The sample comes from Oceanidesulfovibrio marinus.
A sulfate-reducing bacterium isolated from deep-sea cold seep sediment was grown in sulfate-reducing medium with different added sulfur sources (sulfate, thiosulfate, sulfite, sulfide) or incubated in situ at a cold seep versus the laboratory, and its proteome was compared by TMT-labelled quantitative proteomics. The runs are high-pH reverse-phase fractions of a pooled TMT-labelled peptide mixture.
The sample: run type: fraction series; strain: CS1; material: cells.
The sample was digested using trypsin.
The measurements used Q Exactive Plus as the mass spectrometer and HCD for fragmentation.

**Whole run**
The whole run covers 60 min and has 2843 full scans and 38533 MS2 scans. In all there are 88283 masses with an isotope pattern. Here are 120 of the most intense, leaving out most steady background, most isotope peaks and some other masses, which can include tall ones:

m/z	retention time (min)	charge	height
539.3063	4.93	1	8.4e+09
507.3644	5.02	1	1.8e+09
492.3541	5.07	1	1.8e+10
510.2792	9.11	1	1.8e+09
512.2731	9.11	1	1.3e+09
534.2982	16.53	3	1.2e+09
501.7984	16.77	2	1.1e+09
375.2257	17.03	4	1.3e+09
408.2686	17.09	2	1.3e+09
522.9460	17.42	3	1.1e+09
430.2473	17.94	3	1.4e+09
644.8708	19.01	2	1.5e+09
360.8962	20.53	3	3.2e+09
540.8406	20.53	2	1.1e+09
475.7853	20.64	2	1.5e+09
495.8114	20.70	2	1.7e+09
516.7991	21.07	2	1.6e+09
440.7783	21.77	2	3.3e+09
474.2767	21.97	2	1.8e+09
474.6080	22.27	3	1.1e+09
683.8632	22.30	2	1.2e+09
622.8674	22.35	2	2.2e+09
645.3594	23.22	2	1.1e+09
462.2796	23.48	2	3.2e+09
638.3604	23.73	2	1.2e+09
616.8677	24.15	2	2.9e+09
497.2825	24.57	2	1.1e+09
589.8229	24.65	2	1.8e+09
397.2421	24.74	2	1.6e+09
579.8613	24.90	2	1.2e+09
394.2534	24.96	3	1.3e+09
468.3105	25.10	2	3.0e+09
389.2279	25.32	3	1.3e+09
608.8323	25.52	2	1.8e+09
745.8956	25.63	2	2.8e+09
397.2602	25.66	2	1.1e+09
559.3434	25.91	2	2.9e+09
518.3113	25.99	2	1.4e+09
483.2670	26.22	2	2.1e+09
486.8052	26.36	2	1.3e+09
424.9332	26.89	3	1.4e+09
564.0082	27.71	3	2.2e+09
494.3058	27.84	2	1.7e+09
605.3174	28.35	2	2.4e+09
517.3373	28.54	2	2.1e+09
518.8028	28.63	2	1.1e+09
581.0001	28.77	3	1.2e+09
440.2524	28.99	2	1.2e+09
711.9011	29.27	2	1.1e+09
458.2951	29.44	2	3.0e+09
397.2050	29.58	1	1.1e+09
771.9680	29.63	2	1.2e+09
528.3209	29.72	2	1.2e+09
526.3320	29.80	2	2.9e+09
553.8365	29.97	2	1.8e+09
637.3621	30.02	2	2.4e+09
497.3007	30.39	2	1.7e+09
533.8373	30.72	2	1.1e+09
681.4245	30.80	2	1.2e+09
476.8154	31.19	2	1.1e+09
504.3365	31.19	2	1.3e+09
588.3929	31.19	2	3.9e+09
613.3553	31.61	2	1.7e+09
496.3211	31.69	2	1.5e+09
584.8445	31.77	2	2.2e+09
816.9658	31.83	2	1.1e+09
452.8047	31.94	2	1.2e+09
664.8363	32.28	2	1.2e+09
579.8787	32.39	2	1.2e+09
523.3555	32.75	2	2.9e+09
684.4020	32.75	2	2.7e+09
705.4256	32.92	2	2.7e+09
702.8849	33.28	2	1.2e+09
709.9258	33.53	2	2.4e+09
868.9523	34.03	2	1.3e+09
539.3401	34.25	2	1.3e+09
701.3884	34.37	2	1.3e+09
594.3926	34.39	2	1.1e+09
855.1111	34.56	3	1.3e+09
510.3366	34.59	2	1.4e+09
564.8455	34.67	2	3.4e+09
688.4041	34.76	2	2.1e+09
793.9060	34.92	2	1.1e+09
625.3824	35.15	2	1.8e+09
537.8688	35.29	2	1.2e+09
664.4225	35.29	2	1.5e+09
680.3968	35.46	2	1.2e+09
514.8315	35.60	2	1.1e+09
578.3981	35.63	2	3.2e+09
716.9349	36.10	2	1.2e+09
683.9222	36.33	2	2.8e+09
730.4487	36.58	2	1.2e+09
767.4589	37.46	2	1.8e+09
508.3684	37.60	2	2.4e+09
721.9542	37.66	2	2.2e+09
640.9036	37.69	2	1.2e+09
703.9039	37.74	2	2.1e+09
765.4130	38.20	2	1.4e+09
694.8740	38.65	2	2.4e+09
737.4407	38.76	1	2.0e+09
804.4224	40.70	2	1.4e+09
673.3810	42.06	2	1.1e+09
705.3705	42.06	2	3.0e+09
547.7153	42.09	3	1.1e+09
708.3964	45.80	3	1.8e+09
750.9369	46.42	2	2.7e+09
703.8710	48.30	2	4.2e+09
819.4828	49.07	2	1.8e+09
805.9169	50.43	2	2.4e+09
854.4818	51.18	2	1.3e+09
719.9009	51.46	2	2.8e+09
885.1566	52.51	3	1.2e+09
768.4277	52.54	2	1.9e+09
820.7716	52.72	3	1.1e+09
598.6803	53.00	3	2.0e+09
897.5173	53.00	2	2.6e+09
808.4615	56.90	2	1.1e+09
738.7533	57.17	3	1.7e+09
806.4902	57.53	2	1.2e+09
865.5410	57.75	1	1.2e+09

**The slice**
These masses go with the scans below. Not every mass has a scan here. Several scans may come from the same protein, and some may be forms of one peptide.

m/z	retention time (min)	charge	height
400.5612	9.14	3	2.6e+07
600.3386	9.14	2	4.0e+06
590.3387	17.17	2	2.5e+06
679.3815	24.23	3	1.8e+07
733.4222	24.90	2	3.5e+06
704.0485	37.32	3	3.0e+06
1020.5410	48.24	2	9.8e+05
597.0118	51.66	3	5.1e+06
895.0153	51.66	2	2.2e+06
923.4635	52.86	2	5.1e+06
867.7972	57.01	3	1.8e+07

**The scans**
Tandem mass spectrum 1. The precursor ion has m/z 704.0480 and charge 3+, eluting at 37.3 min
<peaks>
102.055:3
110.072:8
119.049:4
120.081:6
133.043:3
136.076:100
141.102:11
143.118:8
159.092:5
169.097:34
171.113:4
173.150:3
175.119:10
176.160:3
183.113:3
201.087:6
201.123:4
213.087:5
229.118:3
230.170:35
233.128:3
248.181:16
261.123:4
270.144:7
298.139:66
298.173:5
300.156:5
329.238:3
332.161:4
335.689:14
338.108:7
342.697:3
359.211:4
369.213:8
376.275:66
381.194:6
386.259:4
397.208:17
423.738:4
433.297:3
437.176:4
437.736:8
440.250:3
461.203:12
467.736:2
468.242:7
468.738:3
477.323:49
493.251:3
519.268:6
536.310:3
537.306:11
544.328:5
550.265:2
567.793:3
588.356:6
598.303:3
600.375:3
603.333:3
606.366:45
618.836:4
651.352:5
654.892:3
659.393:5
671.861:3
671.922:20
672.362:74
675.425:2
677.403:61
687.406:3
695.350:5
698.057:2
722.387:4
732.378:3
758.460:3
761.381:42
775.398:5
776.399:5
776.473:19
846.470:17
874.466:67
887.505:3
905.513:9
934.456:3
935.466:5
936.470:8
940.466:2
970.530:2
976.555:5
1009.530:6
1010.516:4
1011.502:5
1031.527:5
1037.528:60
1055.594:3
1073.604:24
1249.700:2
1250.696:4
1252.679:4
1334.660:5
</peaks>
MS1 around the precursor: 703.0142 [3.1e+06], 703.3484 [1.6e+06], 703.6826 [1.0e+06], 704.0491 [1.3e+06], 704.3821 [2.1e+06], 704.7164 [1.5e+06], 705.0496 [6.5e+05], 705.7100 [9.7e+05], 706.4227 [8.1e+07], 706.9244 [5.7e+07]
Top candidate: (+229.16)-GVGTC(+57.02)GIYPAEVAETK(+229.16)
Confidence in the match: high, 99%
Annotated peaks:
m/z 136.08: Y immonium
m/z 874.47: b7
m/z 298.14: internal PAE
m/z 376.28: y1
m/z 677.40: y4
m/z 1037.53: b8
m/z 477.32: y2
m/z 606.37: y3
m/z 761.38: b6
m/z 230.17: intact tag
m/z 169.10: internal PA
m/z 1073.60: y8
m/z 776.47: y5
m/z 397.21: internal PAEV
m/z 846.47: a7
m/z 461.20: internal YPAE
m/z 141.10: internal PA-CO
m/z 537.31: y8++
m/z 905.51: y6
m/z 143.12: internal GI-CO
m/z 468.24: internal PAEVA
m/z 1009.53: a8
m/z 201.09: internal AE
m/z 588.36: y3-H2O
m/z 544.33: b4
m/z 976.56: y7
m/z 659.39: y4-H2O
m/z 1334.66: b11
m/z 300.16: internal AEV
m/z 775.40: y12-NH3++
m/z 201.12: internal EV-CO
m/z 618.84: y9++
m/z 332.16: internal YPA
m/z 261.12: internal YP
m/z 386.26: b2
m/z 171.11: internal GI
m/z 133.04: C(cam) immonium
m/z 887.51: y6-H2O
m/z 229.12: internal EV
m/z 1055.59: y8-H2O
m/z 102.06: E immonium
m/z 233.13: internal YP-CO
m/z 758.46: y5-H2O
Probable co-eluting peptide: (+229.16)-EMLEIADK(+229.16) (2+, m/z 703.90): b3 603.33, y4 675.43, b4 732.38, b7 1031.53

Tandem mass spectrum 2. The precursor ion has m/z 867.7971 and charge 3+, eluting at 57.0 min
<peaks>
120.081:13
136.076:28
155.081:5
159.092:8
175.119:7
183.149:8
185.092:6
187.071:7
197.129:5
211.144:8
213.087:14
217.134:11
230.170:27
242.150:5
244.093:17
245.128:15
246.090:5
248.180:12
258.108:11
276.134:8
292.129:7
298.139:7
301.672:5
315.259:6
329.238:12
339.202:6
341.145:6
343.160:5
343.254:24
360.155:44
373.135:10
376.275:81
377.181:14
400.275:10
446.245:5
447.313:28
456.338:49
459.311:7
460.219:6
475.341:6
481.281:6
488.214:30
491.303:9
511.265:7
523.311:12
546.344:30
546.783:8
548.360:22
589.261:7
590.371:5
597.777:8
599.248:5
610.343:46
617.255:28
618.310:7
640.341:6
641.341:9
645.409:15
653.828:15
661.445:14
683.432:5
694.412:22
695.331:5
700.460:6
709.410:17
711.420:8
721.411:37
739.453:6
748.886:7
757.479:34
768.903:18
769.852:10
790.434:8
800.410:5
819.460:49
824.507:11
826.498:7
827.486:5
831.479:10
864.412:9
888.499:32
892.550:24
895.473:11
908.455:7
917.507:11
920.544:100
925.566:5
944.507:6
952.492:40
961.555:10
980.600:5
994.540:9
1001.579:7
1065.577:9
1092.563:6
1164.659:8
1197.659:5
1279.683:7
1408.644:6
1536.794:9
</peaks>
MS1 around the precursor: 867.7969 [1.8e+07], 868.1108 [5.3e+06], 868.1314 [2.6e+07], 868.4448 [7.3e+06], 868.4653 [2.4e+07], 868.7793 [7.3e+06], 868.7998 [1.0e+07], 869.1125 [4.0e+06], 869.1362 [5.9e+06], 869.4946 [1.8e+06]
Top candidate: (+229.16)-LLPFGYPFDQEIGGEVSM(+15.99)K(+229.16)
Confidence in the match: high, 99%
Annotated peaks:
m/z 920.54: b6
m/z 376.28: y1
m/z 456.34: b2
m/z 610.34: y3
m/z 360.16: internal PFD
m/z 952.49: y7
m/z 757.48: b5
m/z 888.50: y7-CH4SO
m/z 546.34: y3-CH4SO
m/z 488.21: internal PFDQ
m/z 617.26: internal PFDQE
m/z 136.08: Y immonium
m/z 230.17: intact tag
m/z 343.25: b1
m/z 892.55: a6
m/z 709.41: y4
m/z 244.09: internal GGE
m/z 645.41: y4-CH4SO
m/z 120.08: F immonium
m/z 523.31: y2
m/z 895.47: y6
m/z 831.48: y6-CH4SO
m/z 373.14: internal DQE
m/z 1536.79: b11
m/z 1065.58: y8
m/z 1164.66: b8
m/z 459.31: y2-CH4SO
m/z 1279.68: b9
m/z 1001.58: y8-CH4SO
m/z 315.26: a1
m/z 700.46: b4
m/z 343.16: internal GGEV

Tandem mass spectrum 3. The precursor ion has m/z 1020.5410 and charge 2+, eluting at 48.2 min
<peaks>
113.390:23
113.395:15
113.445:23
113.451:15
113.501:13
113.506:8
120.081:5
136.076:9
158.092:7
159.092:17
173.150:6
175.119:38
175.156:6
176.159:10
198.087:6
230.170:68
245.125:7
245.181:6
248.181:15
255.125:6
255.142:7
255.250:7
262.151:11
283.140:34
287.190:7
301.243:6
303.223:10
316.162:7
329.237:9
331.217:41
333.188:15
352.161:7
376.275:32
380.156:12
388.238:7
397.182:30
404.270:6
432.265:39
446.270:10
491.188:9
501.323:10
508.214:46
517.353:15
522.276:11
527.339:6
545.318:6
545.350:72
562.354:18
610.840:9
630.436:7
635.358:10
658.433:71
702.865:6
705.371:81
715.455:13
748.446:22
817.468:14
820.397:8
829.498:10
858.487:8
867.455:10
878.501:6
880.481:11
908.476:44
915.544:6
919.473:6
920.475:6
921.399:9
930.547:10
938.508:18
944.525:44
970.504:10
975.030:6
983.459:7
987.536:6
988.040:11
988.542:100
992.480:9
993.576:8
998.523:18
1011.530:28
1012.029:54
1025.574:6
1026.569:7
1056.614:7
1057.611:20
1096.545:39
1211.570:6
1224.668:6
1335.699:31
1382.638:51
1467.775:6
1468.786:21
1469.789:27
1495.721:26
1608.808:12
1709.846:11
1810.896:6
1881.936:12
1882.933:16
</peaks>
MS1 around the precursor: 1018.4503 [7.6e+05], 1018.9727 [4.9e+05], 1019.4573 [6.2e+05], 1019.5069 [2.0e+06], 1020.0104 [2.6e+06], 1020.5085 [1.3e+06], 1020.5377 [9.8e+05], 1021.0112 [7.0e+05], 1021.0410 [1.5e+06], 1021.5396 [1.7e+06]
Top candidate: (+229.16)-TTLIGNDLYDC(+57.02)VLASR
Confidence in the match: high, 99%
Annotated peaks:
m/z 705.37: y6
m/z 545.35: b3
m/z 658.43: b4
m/z 230.17: intact tag
m/z 1012.03: prec-NH3++
m/z 1382.64: y12
m/z 944.53: b7
m/z 331.22: b1
m/z 1096.55: y9
m/z 432.27: b2
m/z 175.12: y1
m/z 1335.70: b10
m/z 1011.53: prec-H2O++
m/z 1495.72: b11
m/z 1057.61: b8
m/z 333.19: y3
m/z 517.35: a3
m/z 715.46: b5
m/z 1608.81: y14
m/z 1709.85: y15
m/z 262.15: y2
m/z 446.27: y4
m/z 303.22: a1
m/z 829.50: b6
m/z 136.08: Y immonium
m/z 820.40: y7
m/z 316.16: y3-NH3
m/z 630.44: a4
m/z 245.13: y2-NH3
m/z 983.46: y8
m/z 158.09: y1-NH3
m/z 527.34: b3-H2O
m/z 1211.57: y10
m/z 404.27: a2

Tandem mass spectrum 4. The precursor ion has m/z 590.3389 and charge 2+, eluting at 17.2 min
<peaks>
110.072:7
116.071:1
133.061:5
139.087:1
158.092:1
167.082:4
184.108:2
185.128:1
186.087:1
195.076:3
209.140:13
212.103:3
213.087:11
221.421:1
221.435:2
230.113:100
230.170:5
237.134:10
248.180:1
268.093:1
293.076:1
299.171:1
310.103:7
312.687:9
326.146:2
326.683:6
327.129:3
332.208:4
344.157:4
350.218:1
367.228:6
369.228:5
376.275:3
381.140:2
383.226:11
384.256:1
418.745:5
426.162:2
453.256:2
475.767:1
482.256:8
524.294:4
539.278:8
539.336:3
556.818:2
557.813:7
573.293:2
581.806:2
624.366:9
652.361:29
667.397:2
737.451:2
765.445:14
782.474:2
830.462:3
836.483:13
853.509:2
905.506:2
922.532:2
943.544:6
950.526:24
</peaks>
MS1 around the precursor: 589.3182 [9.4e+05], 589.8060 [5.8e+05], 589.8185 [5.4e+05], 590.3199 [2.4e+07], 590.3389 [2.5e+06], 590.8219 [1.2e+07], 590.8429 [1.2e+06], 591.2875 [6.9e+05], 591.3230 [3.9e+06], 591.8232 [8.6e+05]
Top candidate: HVLYQYK(+229.16)
Confidence in the match: medium, 80%
Annotated peaks:
m/z 209.14: a2
m/z 237.13: b2
m/z 110.07: H immonium
m/z 943.54: y5
m/z 230.17: intact tag
m/z 332.21: b3-H2O
m/z 830.46: y4
m/z 539.34: y2
m/z 376.28: y1
m/z 667.40: y3
m/z 350.22: b3

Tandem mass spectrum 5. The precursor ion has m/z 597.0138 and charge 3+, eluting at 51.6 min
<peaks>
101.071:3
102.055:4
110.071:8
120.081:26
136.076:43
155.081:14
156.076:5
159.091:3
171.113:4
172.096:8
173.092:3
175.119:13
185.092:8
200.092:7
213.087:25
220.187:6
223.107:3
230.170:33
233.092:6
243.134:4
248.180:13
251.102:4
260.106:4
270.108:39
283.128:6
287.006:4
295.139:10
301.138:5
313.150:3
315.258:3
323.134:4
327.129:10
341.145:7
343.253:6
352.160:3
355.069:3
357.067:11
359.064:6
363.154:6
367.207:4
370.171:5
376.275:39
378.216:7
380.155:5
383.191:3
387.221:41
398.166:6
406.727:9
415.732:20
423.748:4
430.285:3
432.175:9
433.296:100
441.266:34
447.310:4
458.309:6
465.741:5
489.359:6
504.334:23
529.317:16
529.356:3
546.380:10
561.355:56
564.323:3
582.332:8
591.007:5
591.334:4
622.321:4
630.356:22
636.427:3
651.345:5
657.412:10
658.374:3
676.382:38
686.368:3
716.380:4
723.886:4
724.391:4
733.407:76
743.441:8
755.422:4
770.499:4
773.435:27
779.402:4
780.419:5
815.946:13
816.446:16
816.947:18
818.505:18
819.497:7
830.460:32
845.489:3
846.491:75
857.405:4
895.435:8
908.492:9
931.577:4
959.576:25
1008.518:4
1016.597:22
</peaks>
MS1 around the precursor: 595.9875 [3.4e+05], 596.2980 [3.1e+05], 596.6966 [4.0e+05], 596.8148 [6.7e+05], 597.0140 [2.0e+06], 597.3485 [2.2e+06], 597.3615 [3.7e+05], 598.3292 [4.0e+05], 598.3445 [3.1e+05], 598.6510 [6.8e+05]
Top candidate: (+229.16)-GELFGLLGPN(+0.98)GAGK(+229.16)
Confidence in the match: medium, 80%
Other possibilities: (+229.16)-GEIFGLLGPN(+0.98)GAGK(+229.16), very low, 20%
Leucine and isoleucine cannot be told apart here.
Annotated peaks (top candidate):
m/z 433.30: y2
m/z 733.41: b5
m/z 846.49: b6
m/z 561.36: y4
m/z 387.22: y6++
m/z 376.28: y1
m/z 270.11: internal GPN(+0.98)
m/z 676.38: b4
m/z 230.17: intact tag
m/z 830.46: y7
m/z 773.44: y6
m/z 120.08: F immonium
m/z 213.09: internal PN(+0.98)
m/z 959.58: b7
m/z 504.33: y3
m/z 1016.60: b8
m/z 415.73: y7++
m/z 529.32: b3
m/z 155.08: internal GP
m/z 327.13: internal GPN(+0.98)G
m/z 185.09: internal PN(+0.98)-CO
m/z 341.15: internal PN(+0.98)GA
m/z 398.17: internal PN(+0.98)GAG
m/z 591.01: prec-H2O+++
m/z 591.33: prec-NH3+++
m/z 171.11: internal GL
m/z 931.58: a7
m/z 243.13: internal EL
m/z 102.06: E immonium
m/z 383.19: internal LGPN(+0.98)
m/z 658.37: b4-H2O

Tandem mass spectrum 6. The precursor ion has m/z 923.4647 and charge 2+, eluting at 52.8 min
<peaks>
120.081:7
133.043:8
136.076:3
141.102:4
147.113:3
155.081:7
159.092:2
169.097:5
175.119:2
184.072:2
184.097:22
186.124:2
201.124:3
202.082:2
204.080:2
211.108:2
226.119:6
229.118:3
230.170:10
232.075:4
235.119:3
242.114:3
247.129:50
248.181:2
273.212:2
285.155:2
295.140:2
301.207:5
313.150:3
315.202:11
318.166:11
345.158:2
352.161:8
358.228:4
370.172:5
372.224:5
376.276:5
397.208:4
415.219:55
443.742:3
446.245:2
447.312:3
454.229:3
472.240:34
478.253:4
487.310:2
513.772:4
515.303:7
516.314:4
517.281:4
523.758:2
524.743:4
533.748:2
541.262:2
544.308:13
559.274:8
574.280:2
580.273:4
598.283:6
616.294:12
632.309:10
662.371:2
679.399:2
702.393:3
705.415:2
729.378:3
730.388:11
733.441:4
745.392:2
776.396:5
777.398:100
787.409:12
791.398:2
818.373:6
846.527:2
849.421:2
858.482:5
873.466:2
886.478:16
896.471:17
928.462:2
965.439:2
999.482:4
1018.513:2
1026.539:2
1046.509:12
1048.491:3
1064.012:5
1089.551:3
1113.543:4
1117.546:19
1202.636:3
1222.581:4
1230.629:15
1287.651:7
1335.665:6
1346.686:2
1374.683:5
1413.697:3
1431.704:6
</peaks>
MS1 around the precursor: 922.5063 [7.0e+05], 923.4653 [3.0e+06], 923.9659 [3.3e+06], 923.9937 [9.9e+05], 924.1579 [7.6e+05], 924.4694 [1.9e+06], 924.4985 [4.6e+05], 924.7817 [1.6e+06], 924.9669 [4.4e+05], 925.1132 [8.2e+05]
Top candidate: none found

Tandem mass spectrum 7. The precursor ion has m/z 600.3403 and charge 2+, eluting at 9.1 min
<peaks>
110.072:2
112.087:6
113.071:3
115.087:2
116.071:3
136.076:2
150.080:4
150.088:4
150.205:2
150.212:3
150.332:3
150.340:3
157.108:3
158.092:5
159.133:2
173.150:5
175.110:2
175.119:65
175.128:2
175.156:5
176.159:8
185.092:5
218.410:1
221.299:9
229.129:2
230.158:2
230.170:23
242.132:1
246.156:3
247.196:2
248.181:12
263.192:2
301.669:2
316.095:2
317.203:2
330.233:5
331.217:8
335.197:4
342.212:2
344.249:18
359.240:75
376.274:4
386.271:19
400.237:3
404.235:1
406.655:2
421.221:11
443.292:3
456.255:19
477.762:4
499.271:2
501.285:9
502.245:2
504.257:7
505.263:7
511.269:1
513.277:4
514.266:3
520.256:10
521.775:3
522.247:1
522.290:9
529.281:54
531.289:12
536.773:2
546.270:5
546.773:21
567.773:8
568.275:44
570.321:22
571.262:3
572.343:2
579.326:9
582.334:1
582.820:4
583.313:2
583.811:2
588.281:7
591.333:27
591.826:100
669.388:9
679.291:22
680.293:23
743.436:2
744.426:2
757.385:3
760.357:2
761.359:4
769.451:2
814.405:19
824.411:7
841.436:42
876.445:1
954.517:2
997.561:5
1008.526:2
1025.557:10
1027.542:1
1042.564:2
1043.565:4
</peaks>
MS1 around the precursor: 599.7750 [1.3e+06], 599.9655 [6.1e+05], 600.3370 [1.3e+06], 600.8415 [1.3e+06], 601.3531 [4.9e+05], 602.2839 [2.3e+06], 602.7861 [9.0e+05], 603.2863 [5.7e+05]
Top candidate: (+229.16)-RGPEGDLAR
Confidence in the match: high, 99%
Annotated peaks:
m/z 591.83: prec-NH3++
m/z 359.24: y3
m/z 175.12: y1
m/z 841.44: b6
m/z 591.33: prec-H2O++
m/z 230.17: intact tag
m/z 456.26: y4-H2O
m/z 814.41: y8
m/z 386.27: b1
m/z 531.29: y5
m/z 421.22: b6++
m/z 1025.56: b8
m/z 669.39: b4
m/z 824.41: b6-NH3
m/z 112.09: R-NH3 immonium
m/z 158.09: y1-NH3
m/z 997.56: a8
m/z 335.20: b4++
m/z 513.28: b8++
m/z 477.76: b7++
m/z 157.11: y1-H2O
m/z 514.27: y5-NH3
m/z 757.39: y7
m/z 246.16: y2
m/z 443.29: b2
m/z 954.52: b7
m/z 229.13: y2-NH3
m/z 342.21: y3-NH3
m/z 1008.53: b8-NH3

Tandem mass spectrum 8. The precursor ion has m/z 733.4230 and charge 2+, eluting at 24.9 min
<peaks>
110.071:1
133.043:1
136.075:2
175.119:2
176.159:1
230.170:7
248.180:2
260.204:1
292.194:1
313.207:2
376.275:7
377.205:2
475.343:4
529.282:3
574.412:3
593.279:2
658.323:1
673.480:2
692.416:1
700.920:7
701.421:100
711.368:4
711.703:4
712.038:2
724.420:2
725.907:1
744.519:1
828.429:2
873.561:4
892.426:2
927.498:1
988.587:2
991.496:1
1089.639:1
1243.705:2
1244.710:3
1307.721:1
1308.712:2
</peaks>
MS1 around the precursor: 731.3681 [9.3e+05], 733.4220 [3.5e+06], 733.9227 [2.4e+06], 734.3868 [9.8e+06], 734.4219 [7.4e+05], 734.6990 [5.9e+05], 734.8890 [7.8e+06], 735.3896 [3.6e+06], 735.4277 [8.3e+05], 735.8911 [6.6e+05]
Top candidate: (+229.16)-M(+15.99)TDEAVVVK(+229.16)
Confidence in the match: high, 99%
Annotated peaks:
m/z 701.42: prec-CH4SO++
m/z 376.28: y1
m/z 230.17: intact tag
m/z 475.34: y2
m/z 873.56: y6
m/z 529.28: b3-CH4SO
m/z 574.41: y3
m/z 593.28: b3
m/z 673.48: y4
m/z 377.21: b1
m/z 988.59: y7
m/z 828.43: b6-CH4SO
m/z 892.43: b6
m/z 724.42: prec-H2O++
m/z 1089.64: y8
m/z 744.52: y5
m/z 991.50: b7
m/z 927.50: b7-CH4SO
m/z 658.32: b4-CH4SO

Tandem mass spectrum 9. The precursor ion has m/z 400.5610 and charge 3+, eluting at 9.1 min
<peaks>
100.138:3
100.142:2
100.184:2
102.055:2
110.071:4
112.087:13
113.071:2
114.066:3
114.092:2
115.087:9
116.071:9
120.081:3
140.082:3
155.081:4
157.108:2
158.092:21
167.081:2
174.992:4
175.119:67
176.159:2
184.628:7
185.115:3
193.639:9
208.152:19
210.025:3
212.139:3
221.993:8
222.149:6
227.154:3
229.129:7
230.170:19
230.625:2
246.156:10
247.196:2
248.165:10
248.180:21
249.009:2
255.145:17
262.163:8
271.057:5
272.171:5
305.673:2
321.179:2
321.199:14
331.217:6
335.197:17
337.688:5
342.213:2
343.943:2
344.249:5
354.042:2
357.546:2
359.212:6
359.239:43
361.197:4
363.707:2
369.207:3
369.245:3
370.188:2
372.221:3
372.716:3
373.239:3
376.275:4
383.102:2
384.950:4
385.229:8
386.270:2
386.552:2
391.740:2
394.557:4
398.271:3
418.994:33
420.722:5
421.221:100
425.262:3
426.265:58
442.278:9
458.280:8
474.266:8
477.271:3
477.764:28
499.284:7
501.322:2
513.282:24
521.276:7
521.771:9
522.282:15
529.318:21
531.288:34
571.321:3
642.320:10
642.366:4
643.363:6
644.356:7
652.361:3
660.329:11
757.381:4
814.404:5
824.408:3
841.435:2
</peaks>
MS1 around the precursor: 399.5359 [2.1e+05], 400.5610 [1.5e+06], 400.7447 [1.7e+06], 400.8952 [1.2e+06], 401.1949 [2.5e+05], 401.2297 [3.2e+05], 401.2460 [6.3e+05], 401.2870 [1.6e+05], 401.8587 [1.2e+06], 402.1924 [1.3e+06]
Same neutral mass as scan 7, in a different charge state and at about the same time. The peaks in common include scan 7's b7++, b8++, y1, y2, y3, y5, y7 and y8.
Top candidate: (+229.16)-RGPEGDLAR
Confidence in the match: high, 99%
Annotated peaks:
m/z 421.22: b6++
m/z 175.12: y1
m/z 426.27: b2-NH3
m/z 359.24: y3
m/z 531.29: y5
m/z 477.76: b7++
m/z 513.28: b8++
m/z 158.09: y1-NH3
m/z 230.17: intact tag
m/z 335.20: b4++
m/z 112.09: R-NH3 immonium
m/z 660.33: y6
m/z 246.16: y2
m/z 642.32: y6-H2O
m/z 193.64: b1++
m/z 262.16: b3-NH3++
m/z 474.27: y4
m/z 229.13: y2-NH3
m/z 222.15: b2++
m/z 814.40: y8
m/z 394.56: prec-H2O+++
m/z 757.38: y7
m/z 155.08: internal GP
m/z 652.36: b4-NH3
m/z 824.41: b6-NH3
m/z 102.06: E immonium
m/z 157.11: y1-H2O
m/z 342.21: y3-NH3
m/z 386.27: b1
m/z 841.44: b6
m/z 370.19: y7-H2O++
m/z 363.71: b5++

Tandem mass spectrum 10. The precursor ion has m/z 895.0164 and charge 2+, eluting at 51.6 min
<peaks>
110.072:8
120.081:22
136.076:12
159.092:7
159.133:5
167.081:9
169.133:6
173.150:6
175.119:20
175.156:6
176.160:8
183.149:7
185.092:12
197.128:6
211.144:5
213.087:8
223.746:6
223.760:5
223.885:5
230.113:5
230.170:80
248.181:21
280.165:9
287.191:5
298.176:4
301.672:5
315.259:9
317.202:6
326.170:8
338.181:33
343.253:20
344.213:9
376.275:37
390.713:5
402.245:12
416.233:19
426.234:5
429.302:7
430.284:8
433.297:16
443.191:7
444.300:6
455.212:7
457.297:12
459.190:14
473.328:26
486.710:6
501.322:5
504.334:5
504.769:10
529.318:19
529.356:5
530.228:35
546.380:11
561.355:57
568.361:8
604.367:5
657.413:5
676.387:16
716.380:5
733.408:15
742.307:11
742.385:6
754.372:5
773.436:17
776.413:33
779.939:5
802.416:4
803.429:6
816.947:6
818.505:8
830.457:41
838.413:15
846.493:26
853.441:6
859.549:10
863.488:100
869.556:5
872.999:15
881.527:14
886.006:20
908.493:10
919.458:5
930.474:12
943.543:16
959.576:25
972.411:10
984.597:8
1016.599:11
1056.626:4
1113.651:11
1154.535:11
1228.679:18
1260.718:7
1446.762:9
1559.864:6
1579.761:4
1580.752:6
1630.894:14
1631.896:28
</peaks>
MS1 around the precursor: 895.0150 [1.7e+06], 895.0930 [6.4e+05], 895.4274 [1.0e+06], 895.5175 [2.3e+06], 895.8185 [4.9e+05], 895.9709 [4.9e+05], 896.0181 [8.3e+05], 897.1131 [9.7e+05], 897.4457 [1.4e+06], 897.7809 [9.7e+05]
Top candidate: (+229.16)-GELFGLLGPN(+0.98)GAGK(+229.16)
Confidence in the match: medium, 80%
Other possibilities: (+229.16)-GEIFGLLGPN(+0.98)GAGK(+229.16), very low, 20%
Leucine and isoleucine cannot be told apart here.
Annotated peaks (top candidate):
m/z 230.17: intact tag
m/z 561.36: y4
m/z 830.46: y7
m/z 376.28: y1
m/z 846.49: b6
m/z 959.58: b7
m/z 120.08: F immonium
m/z 886.01: prec-H2O++
m/z 416.23: b2
m/z 529.32: b3
m/z 1228.68: b10
m/z 773.44: y6
m/z 943.54: y8
m/z 676.39: b4
m/z 433.30: y2
m/z 733.41: b5
m/z 1113.65: b9
m/z 1016.60: b8
m/z 1260.72: y11
m/z 501.32: a3
m/z 287.19: b1
m/z 504.33: y3
m/z 1056.63: y9

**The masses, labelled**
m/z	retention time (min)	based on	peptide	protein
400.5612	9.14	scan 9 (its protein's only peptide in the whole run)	(+229.16)-RGPEGDLAR	murG (rests on one peptide)
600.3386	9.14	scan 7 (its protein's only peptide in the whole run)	(+229.16)-RGPEGDLAR	murG (rests on one peptide)
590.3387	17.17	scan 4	HVLYQYK(+229.16) (uncertain)	Uncharacterized protein (A0A6P1ZN31), if the peptide is right
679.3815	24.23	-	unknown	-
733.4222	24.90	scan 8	(+229.16)-M(+15.99)TDEAVVVK(+229.16)	ABC transporter ATP-binding protein (A0A6P1ZH68)
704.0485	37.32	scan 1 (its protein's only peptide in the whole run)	(+229.16)-GVGTC(+57.02)GIYPAEVAETK(+229.16)	clpS (rests on one peptide)
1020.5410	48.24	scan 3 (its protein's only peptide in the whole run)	(+229.16)-TTLIGNDLYDC(+57.02)VLASR	Glycosyltransferase family 2 protein (A0ABX6NDV1) (rests on one peptide)
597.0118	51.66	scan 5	(+229.16)-GELFGLLGPN(+0.98)GAGK(+229.16) (I or L uncertain)	ABC transporter ATP-binding protein (A0A6P1ZH68)
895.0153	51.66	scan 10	(+229.16)-GELFGLLGPN(+0.98)GAGK(+229.16) (I or L uncertain)	ABC transporter ATP-binding protein (A0A6P1ZH68)
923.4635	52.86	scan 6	unknown	-
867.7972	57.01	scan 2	(+229.16)-LLPFGYPFDQEIGGEVSM(+15.99)K(+229.16)	Uncharacterized protein (A0A6P1ZN31)

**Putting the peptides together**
- Scans 5, 8 and 10: 2 peptides of ABC transporter ATP-binding protein (DQK91_07955, A0A6P1ZH68). These scans cover residues 1-9 and 31-44 of its 326 residues.